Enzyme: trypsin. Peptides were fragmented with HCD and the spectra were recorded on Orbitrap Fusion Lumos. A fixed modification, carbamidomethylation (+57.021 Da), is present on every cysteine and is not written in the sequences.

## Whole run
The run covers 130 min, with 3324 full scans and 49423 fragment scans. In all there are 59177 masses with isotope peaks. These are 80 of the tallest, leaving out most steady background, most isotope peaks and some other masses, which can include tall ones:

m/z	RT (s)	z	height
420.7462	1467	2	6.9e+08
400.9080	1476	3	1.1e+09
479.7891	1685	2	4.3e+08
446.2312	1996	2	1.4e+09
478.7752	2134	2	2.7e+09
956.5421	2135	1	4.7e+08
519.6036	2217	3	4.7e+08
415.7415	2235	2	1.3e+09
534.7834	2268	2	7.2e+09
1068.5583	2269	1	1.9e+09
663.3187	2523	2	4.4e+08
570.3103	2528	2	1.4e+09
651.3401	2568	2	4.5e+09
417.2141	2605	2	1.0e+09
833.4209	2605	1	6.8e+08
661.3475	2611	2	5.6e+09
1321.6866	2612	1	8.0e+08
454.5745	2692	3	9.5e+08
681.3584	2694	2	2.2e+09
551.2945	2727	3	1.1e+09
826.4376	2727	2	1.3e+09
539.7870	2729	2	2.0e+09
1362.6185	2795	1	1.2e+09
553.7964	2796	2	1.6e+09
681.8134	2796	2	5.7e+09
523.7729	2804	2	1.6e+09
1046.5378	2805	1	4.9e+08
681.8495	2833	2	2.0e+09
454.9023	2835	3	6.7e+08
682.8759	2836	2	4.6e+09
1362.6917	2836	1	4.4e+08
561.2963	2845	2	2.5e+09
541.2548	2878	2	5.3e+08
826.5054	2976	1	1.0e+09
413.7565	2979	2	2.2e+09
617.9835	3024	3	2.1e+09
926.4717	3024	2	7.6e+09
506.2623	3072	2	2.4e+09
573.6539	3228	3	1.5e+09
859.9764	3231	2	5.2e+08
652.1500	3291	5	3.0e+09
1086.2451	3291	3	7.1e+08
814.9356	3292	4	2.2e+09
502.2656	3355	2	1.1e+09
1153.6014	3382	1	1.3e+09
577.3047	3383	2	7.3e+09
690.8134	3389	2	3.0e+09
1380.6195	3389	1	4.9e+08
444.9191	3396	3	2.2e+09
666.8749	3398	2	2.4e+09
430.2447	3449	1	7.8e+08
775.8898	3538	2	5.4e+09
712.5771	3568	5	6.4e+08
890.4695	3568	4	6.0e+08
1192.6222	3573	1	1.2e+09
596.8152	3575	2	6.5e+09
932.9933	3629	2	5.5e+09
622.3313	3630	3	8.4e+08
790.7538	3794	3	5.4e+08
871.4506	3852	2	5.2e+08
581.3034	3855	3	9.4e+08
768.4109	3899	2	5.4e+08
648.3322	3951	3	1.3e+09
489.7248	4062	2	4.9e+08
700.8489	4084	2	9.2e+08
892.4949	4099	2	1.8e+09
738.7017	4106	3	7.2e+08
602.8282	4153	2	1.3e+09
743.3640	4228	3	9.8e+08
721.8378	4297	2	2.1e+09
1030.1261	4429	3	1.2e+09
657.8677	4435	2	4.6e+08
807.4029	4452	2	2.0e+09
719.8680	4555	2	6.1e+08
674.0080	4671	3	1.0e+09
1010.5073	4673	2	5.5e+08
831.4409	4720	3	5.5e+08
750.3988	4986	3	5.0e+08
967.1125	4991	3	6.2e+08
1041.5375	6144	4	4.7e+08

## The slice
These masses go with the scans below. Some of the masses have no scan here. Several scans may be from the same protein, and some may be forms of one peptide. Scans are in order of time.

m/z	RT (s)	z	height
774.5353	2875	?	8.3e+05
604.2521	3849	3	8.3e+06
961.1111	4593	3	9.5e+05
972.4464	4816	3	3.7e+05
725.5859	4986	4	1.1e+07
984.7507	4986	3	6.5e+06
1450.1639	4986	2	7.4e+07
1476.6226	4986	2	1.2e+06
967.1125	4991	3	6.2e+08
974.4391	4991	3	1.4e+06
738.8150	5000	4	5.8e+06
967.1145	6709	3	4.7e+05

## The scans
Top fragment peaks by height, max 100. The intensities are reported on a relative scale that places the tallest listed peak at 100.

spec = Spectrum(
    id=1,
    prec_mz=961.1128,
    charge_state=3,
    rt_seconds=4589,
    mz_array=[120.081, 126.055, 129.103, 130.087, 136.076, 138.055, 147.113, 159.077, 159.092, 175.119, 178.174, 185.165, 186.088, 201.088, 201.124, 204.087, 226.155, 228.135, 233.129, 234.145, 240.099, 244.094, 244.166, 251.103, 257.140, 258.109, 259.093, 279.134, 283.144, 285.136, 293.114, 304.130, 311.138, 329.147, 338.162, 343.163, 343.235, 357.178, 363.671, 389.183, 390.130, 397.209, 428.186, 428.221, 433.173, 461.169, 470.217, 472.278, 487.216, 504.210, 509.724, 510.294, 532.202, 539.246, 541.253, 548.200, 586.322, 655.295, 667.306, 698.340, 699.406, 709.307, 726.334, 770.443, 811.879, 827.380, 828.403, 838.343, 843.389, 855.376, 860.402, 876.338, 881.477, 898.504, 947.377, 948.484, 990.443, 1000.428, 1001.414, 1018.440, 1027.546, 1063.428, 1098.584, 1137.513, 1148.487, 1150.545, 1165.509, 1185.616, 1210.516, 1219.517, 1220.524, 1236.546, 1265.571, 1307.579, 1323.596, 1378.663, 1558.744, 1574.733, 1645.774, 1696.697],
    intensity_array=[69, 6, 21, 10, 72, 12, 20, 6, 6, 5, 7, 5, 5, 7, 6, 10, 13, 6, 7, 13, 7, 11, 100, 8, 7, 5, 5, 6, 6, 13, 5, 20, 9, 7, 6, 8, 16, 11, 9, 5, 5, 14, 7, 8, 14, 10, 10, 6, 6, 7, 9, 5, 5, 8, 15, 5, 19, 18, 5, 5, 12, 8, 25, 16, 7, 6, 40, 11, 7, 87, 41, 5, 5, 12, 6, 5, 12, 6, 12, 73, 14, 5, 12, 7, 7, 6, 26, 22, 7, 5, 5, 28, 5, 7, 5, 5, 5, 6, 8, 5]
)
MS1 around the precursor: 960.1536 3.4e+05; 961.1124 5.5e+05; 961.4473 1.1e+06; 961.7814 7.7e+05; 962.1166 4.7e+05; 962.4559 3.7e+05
Assignment: HFANANAEYFAAD[-18.0106]YESAEQALNEVPK (likely, 70%); alternatively HFANANAEYFAADYE[-18.0106]SAEQALNEVPK (unlikely, 15%)
These differ only in where the modification sits.
Annotated peaks (best match): 120.081 = F immonium, 129.103 = y1-H2O, 130.087 = y1-NH3, 136.076 = Y immonium, 147.113 = y1, 159.077 = internal-SA, 186.088 = internal-AN, 201.088 = internal-AE, 226.155 = y2-H2O, 228.135 = internal-LN, 240.099 = internal-AAD[-18.0106], 244.094 = internal-NE, 244.166 = y2, 257.140 = a2, 258.109 = internal-EQ, 283.144 = internal-YF-CO, 285.136 = b2, 293.114 = internal-EY, 311.138 = internal-YF, 329.147 = internal-AEQ, 338.162 = b3-H2O, 343.163 = internal-NEV, 343.235 = y3, 357.178 = internal-LNE, 363.671 = b7++, 390.130 = internal-D[-18.0106]YE, 461.169 = internal-AD[-18.0106]YE, 470.217 = b4, 472.278 = y4, 509.724 = b9++, 541.253 = b5, 586.322 = y5, 655.295 = b6, 698.340 = a7, 699.406 = y6, 709.307 = b7-NH3, 726.334 = b7, 770.443 = y7, 827.380 = a8, 838.343 = b8-NH3, 855.376 = b8, 881.477 = y8-NH3, 898.504 = y8, 990.443 = a9, 1000.428 = b9-H2O, 1001.414 = b9-NH3, 1018.440 = b9, 1027.546 = y9, 1098.584 = y10, 1137.513 = a10, 1165.509 = b10, 1185.616 = y11, 1219.517 = b11-NH3, 1220.524 = b11-NH3 13C, 1236.546 = b11, 1307.579 = b12, 1574.733 = y14, 1645.774 = y15, 1696.697 = b15

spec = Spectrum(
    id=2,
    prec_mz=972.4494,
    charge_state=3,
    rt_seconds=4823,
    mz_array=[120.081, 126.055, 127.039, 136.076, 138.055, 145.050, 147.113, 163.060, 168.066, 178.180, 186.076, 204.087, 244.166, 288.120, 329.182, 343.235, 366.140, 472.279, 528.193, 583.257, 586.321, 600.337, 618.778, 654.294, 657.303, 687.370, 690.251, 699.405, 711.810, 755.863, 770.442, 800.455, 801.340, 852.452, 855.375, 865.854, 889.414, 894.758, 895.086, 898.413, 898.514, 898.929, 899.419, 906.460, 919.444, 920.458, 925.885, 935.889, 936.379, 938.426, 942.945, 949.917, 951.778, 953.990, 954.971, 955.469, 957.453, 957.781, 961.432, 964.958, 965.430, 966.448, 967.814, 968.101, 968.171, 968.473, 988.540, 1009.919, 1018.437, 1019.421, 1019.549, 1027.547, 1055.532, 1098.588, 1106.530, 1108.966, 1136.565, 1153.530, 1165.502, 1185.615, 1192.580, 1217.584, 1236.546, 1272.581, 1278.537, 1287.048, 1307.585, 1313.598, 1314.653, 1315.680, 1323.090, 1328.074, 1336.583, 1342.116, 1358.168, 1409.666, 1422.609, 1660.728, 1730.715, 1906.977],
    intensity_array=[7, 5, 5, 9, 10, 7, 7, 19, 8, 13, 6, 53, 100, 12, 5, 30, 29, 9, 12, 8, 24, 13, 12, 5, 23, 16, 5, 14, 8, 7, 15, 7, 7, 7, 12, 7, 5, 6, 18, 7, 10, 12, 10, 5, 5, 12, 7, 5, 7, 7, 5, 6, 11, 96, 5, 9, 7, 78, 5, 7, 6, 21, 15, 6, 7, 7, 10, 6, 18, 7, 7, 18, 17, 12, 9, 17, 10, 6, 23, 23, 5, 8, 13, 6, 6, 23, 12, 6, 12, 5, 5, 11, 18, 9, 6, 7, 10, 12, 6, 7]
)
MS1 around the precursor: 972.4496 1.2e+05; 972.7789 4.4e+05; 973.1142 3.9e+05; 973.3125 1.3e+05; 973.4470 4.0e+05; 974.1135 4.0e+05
Assignment: no confident match

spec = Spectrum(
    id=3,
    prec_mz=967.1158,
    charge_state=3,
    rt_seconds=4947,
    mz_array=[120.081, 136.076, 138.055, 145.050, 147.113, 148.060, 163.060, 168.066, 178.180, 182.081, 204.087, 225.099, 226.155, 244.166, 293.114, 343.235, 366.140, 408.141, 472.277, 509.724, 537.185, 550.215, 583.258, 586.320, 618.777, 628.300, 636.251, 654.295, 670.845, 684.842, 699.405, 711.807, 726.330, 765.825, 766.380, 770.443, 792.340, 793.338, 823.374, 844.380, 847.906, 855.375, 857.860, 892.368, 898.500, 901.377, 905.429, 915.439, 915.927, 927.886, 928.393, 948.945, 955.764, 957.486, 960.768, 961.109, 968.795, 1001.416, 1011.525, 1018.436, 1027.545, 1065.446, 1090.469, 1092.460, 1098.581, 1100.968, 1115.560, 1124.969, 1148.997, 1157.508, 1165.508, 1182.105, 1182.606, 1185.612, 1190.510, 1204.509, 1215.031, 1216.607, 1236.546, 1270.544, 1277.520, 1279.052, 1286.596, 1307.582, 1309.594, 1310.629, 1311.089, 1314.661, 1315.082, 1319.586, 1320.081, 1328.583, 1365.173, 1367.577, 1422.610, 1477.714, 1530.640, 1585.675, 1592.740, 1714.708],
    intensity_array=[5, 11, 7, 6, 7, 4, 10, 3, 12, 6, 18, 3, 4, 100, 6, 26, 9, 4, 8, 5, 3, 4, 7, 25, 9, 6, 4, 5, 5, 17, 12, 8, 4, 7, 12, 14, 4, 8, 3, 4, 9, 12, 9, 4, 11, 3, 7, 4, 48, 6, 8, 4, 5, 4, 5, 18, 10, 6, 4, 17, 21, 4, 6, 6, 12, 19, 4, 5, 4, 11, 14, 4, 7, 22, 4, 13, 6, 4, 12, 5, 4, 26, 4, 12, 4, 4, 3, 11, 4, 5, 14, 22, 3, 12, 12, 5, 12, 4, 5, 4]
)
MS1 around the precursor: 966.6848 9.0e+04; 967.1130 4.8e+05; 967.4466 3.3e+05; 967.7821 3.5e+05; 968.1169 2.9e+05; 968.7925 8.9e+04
Assignment: HFANANAEYFAADYESAEQALNEVPK (confident, 99%)
Annotated peaks: 120.081 = F immonium, 136.076 = Y immonium, 147.113 = y1, 226.155 = y2-H2O, 244.166 = y2, 293.114 = internal-EY, 343.235 = y3, 408.141 = internal-DYE, 472.277 = y4, 509.724 = b9++, 583.258 = b10++, 586.320 = y5, 618.777 = b11++, 654.295 = b12++, 699.405 = y6, 711.807 = b13++, 726.330 = b7, 770.443 = y7, 793.338 = b14++, 855.375 = b8, 857.860 = b15++, 892.368 = b16-H2O++, 898.500 = y8, 901.377 = b16++, 927.886 = b17-H2O++, 928.393 = b17-H2O++ 13C, 961.109 = p-H2O+++, 1001.416 = b18++, 1018.436 = b9, 1027.545 = y9, 1065.446 = b19++, 1092.460 = b20-NH3++, 1098.581 = y10, 1100.968 = b20++, 1148.997 = b21-NH3++, 1157.508 = b21++, 1165.508 = b10, 1185.612 = y11, 1236.546 = b11, 1270.544 = b23-NH3++, 1279.052 = b23++, 1307.582 = b12, 1314.661 = y12, 1319.586 = b24-H2O++, 1320.081 = b24-NH3++, 1328.583 = b24++, 1422.610 = b13, 1477.714 = y13, 1585.675 = b14, 1592.740 = y14, 1714.708 = b15

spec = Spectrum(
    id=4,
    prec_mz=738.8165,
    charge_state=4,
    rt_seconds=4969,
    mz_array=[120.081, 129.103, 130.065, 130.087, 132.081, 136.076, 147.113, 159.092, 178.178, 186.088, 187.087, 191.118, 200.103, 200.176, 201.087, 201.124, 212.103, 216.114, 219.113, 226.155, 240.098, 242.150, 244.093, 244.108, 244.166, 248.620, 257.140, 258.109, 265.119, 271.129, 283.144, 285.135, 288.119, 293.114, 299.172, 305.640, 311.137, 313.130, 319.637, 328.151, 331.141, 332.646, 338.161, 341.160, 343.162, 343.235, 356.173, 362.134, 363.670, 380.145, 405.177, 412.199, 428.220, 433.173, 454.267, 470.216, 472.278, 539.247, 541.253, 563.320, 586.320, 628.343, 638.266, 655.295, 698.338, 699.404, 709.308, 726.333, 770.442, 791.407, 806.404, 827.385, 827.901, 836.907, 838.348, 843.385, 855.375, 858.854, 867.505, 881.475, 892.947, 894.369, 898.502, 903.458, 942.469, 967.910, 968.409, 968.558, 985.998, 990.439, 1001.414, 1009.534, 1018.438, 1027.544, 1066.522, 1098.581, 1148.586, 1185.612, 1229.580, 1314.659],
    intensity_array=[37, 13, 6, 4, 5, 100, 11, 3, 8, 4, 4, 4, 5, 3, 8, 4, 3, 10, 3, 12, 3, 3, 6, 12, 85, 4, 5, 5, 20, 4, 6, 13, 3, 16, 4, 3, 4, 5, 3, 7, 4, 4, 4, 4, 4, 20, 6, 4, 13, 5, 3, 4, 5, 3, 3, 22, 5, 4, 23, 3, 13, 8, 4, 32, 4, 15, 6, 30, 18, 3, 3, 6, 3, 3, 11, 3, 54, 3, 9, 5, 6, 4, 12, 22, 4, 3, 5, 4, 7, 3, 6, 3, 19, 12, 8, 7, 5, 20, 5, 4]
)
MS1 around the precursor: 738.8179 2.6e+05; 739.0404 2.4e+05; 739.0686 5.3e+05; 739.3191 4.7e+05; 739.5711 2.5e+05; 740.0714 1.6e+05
Compared with scan 3, this peptide measures about 52.91 Da heavier. Shared peaks include that scan's y5, y6, y7, y8, y9, y10, y11 and y12.
Assignment: HFANANAEYFAADYESAEQALNEVPK with an iron(III) ion in place of three protons (+52.911 Da) (unlocalised) (probable, 90%)
Annotated peaks: 120.081 = F immonium, 129.103 = y1-H2O, 130.087 = y1-NH3, 136.076 = Y immonium, 147.113 = y1, 186.088 = internal-AN, 191.118 = internal-FA-CO, 200.103 = internal-QA, 201.087 = internal-AE, 219.113 = internal-FA, 226.155 = y2-H2O, 240.098 = internal-EQ-H2O, 244.093 = internal-NE, 244.166 = y2, 257.140 = a2, 258.109 = internal-EQ, 265.119 = internal-EY-CO, 271.129 = b5++, 283.144 = internal-YF-CO, 285.135 = b2, 288.119 = internal-ESA, 293.114 = internal-EY, 299.172 = internal-ALN, 311.137 = internal-YF, 319.637 = b6-NH3++, 328.151 = b6++, 338.161 = b3-H2O, 343.162 = internal-NEV, 343.235 = y3, 356.173 = b3, 362.134 = internal-YES-H2O, 363.670 = b7++, 380.145 = internal-YES, 454.267 = y4-H2O, 470.216 = b4, 472.278 = y4, 541.253 = b5, 586.320 = y5, 638.266 = b6-NH3, 655.295 = b6, 698.338 = a7, 699.404 = y6, 709.308 = b7-NH3, 726.333 = b7, 770.442 = y7, 827.385 = a8, 838.348 = b8-NH3, 855.375 = b8, 858.854 = y15++, 881.475 = y8-NH3, 894.369 = y16++, 898.502 = y8, 967.910 = y17++, 968.409 = y17++ 13C, 990.439 = a9, 1001.414 = b9-NH3, 1009.534 = y9-H2O, 1018.438 = b9, 1027.544 = y9, 1098.581 = y10, 1185.612 = y11, 1314.659 = y12

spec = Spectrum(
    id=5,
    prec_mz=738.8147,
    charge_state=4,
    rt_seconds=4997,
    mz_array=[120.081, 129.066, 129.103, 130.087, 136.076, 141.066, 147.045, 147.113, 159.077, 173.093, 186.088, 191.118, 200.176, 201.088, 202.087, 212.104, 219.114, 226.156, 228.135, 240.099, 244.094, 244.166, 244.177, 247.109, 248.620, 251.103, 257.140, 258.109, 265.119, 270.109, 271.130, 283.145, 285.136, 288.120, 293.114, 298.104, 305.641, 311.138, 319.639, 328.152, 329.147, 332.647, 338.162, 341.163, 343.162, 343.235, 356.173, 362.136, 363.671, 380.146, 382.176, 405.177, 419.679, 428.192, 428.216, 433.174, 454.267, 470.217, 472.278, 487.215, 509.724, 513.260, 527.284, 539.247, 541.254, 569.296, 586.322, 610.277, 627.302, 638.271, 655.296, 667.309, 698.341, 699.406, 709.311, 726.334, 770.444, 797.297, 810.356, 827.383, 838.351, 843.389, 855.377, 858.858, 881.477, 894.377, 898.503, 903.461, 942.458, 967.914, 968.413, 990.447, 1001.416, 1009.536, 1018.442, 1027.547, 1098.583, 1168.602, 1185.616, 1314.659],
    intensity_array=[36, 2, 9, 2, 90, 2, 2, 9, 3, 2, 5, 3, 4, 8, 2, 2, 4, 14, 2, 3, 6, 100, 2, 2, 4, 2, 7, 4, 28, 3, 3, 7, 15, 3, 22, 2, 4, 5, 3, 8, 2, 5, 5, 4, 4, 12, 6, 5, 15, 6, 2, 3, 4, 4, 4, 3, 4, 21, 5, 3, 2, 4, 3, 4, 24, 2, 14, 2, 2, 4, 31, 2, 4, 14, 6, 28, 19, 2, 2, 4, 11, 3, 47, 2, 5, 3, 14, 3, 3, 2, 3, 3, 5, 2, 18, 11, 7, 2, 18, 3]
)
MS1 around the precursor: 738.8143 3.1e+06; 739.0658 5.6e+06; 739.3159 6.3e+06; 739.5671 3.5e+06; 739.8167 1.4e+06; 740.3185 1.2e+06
Same precursor as scan 4 and at about the same time. The peaks in common include that scan's y8, y9, y10, y11, y12, y15++, y16++ and y17++.
Assignment: HFANANAEYFAADYESAEQALNEVPK plus an iron(III) ion in place of three protons (+52.911 Da), site not determined (probable, 90%)
Annotated peaks: 120.081 = F immonium, 129.103 = y1-H2O, 130.087 = y1-NH3, 136.076 = Y immonium, 141.066 = internal-SA-H2O, 147.113 = y1, 159.077 = internal-SA, 173.093 = internal-AE-CO, 186.088 = internal-AN, 191.118 = internal-FA-CO, 201.088 = internal-AE, 219.114 = internal-FA, 226.156 = y2-H2O, 228.135 = internal-LN, 240.099 = internal-EQ-H2O, 244.094 = internal-NE, 244.166 = y2, 257.140 = a2, 258.109 = internal-EQ, 265.119 = internal-EY-CO, 270.109 = internal-ESA-H2O, 271.130 = b5++, 283.145 = internal-YF-CO, 285.136 = b2, 288.120 = internal-ESA, 293.114 = internal-EY, 311.138 = internal-YF, 319.639 = b6-NH3++, 328.152 = b6++, 329.147 = internal-AEQ, 338.162 = b3-H2O, 343.162 = internal-NEV, 343.235 = y3, 356.173 = b3, 362.136 = internal-YES-H2O, 363.671 = b7++, 380.146 = internal-YES, 382.176 = internal-YFA, 419.679 = b8-NH3++, 428.192 = b8++, 428.216 = internal-ALNE, 454.267 = y4-H2O, 470.217 = b4, 472.278 = y4, 509.724 = b9++, 513.260 = a5, 541.254 = b5, 569.296 = y5-NH3, 586.322 = y5, 627.302 = a6, 638.271 = b6-NH3, 655.296 = b6, 698.341 = a7, 699.406 = y6, 709.311 = b7-NH3, 726.334 = b7, 770.444 = y7, 827.383 = a8, 838.351 = b8-NH3, 855.377 = b8, 858.858 = y15++, 881.477 = y8-NH3, 894.377 = y16++, 898.503 = y8, 967.914 = y17++, 968.413 = y17++ 13C, 990.447 = a9, 1001.416 = b9-NH3, 1009.536 = y9-H2O, 1018.442 = b9, 1027.547 = y9, 1098.583 = y10, 1185.616 = y11, 1314.659 = y12

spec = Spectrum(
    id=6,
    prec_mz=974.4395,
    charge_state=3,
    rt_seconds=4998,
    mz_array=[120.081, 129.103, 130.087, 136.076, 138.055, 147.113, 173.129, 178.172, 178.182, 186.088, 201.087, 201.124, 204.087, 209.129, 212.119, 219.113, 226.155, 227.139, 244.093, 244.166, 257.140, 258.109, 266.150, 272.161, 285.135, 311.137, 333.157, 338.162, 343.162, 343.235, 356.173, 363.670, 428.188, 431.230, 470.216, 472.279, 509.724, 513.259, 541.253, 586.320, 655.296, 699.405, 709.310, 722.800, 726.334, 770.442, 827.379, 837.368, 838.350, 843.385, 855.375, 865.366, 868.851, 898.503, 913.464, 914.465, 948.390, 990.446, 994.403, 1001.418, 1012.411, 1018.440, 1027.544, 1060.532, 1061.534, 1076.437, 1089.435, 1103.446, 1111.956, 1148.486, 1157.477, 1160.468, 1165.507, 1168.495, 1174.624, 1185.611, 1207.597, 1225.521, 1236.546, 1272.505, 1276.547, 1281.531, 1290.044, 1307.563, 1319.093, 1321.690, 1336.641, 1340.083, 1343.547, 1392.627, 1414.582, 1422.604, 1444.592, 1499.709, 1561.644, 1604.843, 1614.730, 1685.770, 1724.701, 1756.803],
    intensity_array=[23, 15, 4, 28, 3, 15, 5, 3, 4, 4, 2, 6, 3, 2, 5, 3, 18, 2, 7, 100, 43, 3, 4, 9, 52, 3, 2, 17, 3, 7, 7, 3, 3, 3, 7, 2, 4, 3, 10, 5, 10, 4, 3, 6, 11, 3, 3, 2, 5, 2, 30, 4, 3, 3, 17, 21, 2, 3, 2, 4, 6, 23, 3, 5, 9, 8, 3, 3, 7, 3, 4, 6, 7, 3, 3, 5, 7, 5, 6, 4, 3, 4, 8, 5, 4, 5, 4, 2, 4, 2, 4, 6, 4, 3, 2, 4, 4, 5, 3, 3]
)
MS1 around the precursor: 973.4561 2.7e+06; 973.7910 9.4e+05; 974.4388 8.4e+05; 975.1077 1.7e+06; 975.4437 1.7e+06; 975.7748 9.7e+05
Against scan 3, the neutral mass is about 21.97 Da heavier. Shared peaks include that scan's y3, y4, y5, y6, y7, y8, y9 and y11. Moved by the same mass, divided by the ion's charge: that scan's b13 to 1444.592, b13++ to 722.800, b15++ to 868.851, b18++ to 1012.411, b19++ to 1076.437.
Assignment: HFANANAEYFAADYESAEQALNEVPK and a sodium ion in place of a proton (+21.982 Da), position not fixed by the fragments (probable, 90%)
Annotated peaks: 120.081 = F immonium, 129.103 = y1-H2O, 130.087 = y1-NH3, 136.076 = Y immonium, 147.113 = y1, 186.088 = internal-AN, 201.087 = internal-AE, 219.113 = internal-FA, 226.155 = y2-H2O, 227.139 = y2-NH3, 244.093 = internal-NE, 244.166 = y2, 257.140 = a2, 258.109 = internal-EQ, 285.135 = b2, 311.137 = internal-YF, 333.157 = internal-FAN, 338.162 = b3-H2O, 343.162 = internal-NEV, 343.235 = y3, 356.173 = b3, 363.670 = b7++, 428.188 = b8++, 470.216 = b4, 472.279 = y4, 509.724 = b9++, 513.259 = a5, 541.253 = b5, 586.320 = y5, 655.296 = b6, 699.405 = y6, 709.310 = b7-NH3, 722.800 = b13++, 726.334 = b7, 770.442 = y7, 827.379 = a8, 837.368 = b8-H2O, 838.350 = b8-NH3, 843.385 = y15++, 855.375 = b8, 868.851 = b15++, 898.503 = y8, 990.446 = a9, 1001.418 = b9-NH3, 1012.411 = b18++, 1018.440 = b9, 1027.544 = y9, 1076.437 = b19++, 1103.446 = b20-NH3++, 1111.956 = b20++, 1148.486 = b10-NH3, 1165.507 = b10, 1168.495 = b21++, 1185.611 = y11, 1225.521 = b22++, 1236.546 = b11, 1281.531 = b23-NH3++, 1290.044 = b23++, 1319.093 = y24++, 1392.627 = y25++, 1444.592 = b13, 1614.730 = y14, 1685.770 = y15, 1756.803 = y16

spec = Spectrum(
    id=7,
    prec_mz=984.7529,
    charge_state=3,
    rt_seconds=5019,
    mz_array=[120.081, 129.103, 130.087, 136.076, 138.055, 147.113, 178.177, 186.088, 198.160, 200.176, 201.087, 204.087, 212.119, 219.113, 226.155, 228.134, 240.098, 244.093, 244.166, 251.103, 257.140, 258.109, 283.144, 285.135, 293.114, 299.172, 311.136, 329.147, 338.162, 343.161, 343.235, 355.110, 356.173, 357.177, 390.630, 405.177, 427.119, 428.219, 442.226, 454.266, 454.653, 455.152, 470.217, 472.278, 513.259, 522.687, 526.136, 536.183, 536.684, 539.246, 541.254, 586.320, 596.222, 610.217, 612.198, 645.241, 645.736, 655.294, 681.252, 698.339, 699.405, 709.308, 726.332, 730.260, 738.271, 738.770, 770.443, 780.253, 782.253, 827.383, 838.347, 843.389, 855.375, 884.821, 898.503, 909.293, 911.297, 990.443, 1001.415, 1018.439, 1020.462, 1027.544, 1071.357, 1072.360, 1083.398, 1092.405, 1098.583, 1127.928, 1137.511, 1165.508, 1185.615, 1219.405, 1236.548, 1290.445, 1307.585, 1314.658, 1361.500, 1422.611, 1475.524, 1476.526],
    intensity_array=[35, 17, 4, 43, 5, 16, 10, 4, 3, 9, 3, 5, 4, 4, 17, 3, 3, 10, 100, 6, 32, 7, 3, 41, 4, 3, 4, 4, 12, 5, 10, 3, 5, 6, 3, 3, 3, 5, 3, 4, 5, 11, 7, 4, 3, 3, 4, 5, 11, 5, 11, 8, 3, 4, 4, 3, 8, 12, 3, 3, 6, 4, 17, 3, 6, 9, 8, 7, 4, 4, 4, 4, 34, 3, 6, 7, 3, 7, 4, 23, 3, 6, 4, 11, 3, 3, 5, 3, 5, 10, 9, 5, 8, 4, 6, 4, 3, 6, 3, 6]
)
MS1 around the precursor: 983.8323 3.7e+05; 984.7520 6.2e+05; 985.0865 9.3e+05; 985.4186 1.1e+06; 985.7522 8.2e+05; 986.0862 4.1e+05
Assignment: unknown

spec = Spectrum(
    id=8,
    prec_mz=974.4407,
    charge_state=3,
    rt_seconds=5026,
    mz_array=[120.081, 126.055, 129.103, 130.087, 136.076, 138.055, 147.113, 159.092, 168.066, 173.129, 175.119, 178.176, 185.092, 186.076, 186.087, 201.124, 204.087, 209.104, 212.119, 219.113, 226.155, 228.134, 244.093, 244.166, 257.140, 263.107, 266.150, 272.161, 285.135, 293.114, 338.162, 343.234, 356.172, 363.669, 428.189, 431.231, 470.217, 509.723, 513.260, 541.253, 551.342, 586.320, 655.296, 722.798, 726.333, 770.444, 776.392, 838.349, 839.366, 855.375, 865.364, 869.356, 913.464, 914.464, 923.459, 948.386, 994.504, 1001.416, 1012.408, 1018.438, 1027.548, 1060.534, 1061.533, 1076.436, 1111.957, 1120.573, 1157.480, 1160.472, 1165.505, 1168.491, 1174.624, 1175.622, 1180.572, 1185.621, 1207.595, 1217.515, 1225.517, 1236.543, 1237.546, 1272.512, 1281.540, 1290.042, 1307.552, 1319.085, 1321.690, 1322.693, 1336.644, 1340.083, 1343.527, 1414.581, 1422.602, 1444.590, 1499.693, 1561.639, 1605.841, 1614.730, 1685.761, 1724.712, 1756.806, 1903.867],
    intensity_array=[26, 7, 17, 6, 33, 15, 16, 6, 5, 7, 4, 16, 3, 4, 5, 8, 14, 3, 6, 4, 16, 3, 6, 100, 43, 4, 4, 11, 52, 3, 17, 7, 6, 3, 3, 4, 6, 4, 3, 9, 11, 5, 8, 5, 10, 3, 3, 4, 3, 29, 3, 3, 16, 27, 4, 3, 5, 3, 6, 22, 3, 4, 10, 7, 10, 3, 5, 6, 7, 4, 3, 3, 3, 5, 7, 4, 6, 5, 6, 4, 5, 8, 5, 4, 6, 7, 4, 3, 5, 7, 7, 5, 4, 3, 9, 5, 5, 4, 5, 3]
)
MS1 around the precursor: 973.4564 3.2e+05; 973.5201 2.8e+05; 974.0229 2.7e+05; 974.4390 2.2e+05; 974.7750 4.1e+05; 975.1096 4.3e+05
Same precursor as scan 6 and at about the same time. A modification may sit on another residue here, which would move the fragments between the two sites. Recurring here: scan 6's y2, y3, y5, y7, y14, y15, y16 and y24++.
Assignment: HFANANAEYFAADYESAEQALNEVPK, carrying a sodium ion in place of a proton (+21.982 Da) at an undetermined site (probable, 90%)
Annotated peaks: 120.081 = F immonium, 129.103 = y1-H2O, 130.087 = y1-NH3, 136.076 = Y immonium, 147.113 = y1, 186.087 = internal-AN, 219.113 = internal-FA, 226.155 = y2-H2O, 228.134 = internal-LN, 244.093 = internal-NE, 244.166 = y2, 257.140 = a2, 285.135 = b2, 293.114 = internal-EY, 338.162 = b3-H2O, 343.234 = y3, 356.172 = b3, 363.669 = b7++, 428.189 = b8++, 470.217 = b4, 509.723 = b9++, 513.260 = a5, 541.253 = b5, 586.320 = y5, 655.296 = b6, 726.333 = b7, 770.444 = y7, 838.349 = b8-NH3, 855.375 = b8, 1001.416 = b9-NH3, 1012.408 = b18++, 1018.438 = b9, 1076.436 = b19++, 1111.957 = b20++, 1165.505 = b10, 1168.491 = b21++, 1207.595 = y11, 1225.517 = b22++, 1236.543 = b11, 1237.546 = b11 13C, 1281.540 = b23-NH3++, 1290.042 = b23++, 1319.085 = y24++, 1336.644 = y12, 1422.602 = b13, 1499.693 = y13, 1614.730 = y14, 1685.761 = y15, 1756.806 = y16, 1903.867 = y17

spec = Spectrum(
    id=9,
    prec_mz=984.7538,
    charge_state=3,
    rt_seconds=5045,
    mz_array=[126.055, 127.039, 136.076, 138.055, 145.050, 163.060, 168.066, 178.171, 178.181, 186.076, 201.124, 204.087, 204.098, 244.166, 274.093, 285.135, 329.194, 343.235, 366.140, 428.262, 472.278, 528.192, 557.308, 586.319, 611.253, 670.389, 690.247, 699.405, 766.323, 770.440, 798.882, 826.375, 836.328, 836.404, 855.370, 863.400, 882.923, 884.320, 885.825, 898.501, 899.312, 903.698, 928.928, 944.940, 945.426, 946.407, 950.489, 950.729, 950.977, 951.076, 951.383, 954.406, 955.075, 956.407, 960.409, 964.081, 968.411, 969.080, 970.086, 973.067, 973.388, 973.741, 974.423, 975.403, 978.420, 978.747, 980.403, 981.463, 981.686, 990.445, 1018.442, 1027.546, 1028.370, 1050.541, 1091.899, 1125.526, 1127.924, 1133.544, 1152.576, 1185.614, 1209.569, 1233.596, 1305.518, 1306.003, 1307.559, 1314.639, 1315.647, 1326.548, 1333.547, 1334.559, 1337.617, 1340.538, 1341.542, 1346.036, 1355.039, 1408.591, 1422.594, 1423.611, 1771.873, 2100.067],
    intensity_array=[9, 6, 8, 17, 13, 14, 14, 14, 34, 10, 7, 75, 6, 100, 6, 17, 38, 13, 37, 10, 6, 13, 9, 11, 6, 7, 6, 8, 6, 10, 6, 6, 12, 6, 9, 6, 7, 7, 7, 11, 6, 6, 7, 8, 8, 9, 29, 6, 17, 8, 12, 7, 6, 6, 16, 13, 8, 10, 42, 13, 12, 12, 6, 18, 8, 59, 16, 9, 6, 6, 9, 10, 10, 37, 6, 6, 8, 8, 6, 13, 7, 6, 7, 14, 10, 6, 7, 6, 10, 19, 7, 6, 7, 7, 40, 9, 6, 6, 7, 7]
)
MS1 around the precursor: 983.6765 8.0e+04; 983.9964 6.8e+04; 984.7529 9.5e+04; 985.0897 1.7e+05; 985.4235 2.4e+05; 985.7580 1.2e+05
Same neutral mass as scan 4, at another charge. Recurring here: that scan's y4, y5, y6, y7, y8, y9, y11 and y12.
Assignment: HFANANAEYFAADYESAEQALNEVPK, carrying an iron(III) ion in place of three protons (+52.911 Da) at an undetermined site (probable, 90%)
Annotated peaks: 136.076 = Y immonium, 244.166 = y2, 285.135 = b2, 343.235 = y3, 472.278 = y4, 586.319 = y5, 699.405 = y6, 770.440 = y7, 855.370 = b8, 884.320 = b15++, 898.501 = y8, 978.747 = p-H2O+++, 990.445 = a9, 1018.442 = b9, 1027.546 = y9, 1091.899 = b19++, 1185.614 = y11, 1305.518 = b23++, 1314.639 = y12, 1315.647 = y12 13C, 1334.559 = y24++, 1346.036 = b24-H2O++, 1355.039 = b24++

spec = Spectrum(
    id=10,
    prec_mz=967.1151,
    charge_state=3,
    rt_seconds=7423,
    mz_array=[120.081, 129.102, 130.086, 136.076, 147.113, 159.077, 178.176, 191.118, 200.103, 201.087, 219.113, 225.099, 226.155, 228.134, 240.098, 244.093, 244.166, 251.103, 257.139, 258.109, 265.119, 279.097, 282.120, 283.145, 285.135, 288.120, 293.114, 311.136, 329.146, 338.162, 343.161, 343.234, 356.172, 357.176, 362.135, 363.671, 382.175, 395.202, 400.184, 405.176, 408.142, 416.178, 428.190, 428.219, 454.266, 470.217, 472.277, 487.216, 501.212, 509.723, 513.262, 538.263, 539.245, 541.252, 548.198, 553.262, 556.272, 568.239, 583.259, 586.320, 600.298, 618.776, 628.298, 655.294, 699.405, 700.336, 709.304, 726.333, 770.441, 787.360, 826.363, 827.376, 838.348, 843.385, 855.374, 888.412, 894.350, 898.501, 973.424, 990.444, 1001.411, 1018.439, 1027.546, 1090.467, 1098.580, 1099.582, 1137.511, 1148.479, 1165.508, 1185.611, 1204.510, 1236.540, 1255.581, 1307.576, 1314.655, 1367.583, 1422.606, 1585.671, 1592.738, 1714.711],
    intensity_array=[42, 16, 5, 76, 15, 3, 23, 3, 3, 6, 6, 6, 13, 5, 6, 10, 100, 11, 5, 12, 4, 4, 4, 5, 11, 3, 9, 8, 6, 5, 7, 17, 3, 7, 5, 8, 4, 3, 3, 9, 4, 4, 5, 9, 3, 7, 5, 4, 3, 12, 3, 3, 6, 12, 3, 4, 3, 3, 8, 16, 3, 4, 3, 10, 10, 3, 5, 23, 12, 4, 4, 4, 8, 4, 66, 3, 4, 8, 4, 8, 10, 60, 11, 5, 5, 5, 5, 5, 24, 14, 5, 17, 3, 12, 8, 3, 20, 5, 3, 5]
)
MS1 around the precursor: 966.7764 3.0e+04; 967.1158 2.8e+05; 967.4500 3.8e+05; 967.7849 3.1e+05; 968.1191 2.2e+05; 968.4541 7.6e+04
Same precursor as scan 3, but 41 min later. Recurring here: scan 3's y6, y7, y8, y9, y10, y11, y12 and y14.
Assignment: HFANANAEYFAADYESAEQALNEVPK (confident, 99%)
Annotated peaks: 120.081 = F immonium, 129.102 = y1-H2O, 130.086 = y1-NH3, 136.076 = Y immonium, 147.113 = y1, 159.077 = internal-SA, 191.118 = internal-FA-CO, 200.103 = internal-QA, 201.087 = internal-AE, 219.113 = internal-FA, 226.155 = y2-H2O, 228.134 = internal-LN, 240.098 = internal-EQ-H2O, 244.093 = internal-NE, 244.166 = y2, 251.103 = internal-DY-CO, 257.139 = a2, 258.109 = internal-EQ, 265.119 = internal-EY-CO, 279.097 = internal-DY, 285.135 = b2, 288.120 = internal-ESA, 293.114 = internal-EY, 311.136 = internal-AEQ-H2O, 329.146 = internal-AEQ, 338.162 = b3-H2O, 343.161 = internal-NEV, 343.234 = y3, 356.172 = b3, 357.176 = internal-LNE, 363.671 = b7++, 382.175 = internal-YFA, 400.184 = internal-AEQA, 405.176 = internal-FAAD, 408.142 = internal-DYE, 416.178 = internal-SAEQ, 428.190 = b8++, 454.266 = y4-H2O, 470.217 = b4, 472.277 = y4, 501.212 = b9-NH3++, 509.723 = b9++, 541.252 = b5, 583.259 = b10++, 586.320 = y5, 618.776 = b11++, 655.294 = b6, 699.405 = y6, 709.304 = b7-NH3, 726.333 = b7, 770.441 = y7, 827.376 = a8, 838.348 = b8-NH3, 855.374 = b8, 898.501 = y8, 990.444 = a9, 1001.411 = b18++, 1018.439 = b9, 1027.546 = y9, 1098.580 = y10, 1099.582 = y10 13C, 1137.511 = a10, 1148.479 = b10-NH3, 1165.508 = b10, 1185.611 = y11, 1236.540 = b11, 1307.576 = b12, 1314.655 = y12, 1422.606 = b13, 1585.671 = b14, 1592.738 = y14, 1714.711 = b15

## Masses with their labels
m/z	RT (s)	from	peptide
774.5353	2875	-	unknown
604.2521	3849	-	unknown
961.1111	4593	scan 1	HFANANAEYFAAD[-18.0106]YESAEQALNEVPK (site uncertain)
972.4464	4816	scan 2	unknown
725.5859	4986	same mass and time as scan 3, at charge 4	HFANANAEYFAADYESAEQALNEVPK
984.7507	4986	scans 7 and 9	HFANANAEYFAADYESAEQALNEVPK with an iron(III) ion in place of three protons (+52.911 Da); the site is not settled
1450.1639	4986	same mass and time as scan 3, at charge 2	HFANANAEYFAADYESAEQALNEVPK
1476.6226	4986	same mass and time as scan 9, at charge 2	HFANANAEYFAADYESAEQALNEVPK + an iron(III) ion in place of three protons (+52.911 Da) (site open)
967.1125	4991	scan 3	HFANANAEYFAADYESAEQALNEVPK
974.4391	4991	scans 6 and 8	HFANANAEYFAADYESAEQALNEVPK, carrying a sodium ion in place of a proton (+21.982 Da) at an undetermined site
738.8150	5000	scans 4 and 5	HFANANAEYFAADYESAEQALNEVPK with an iron(III) ion in place of three protons (+52.911 Da); the site is not settled
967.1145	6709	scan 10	HFANANAEYFAADYESAEQALNEVPK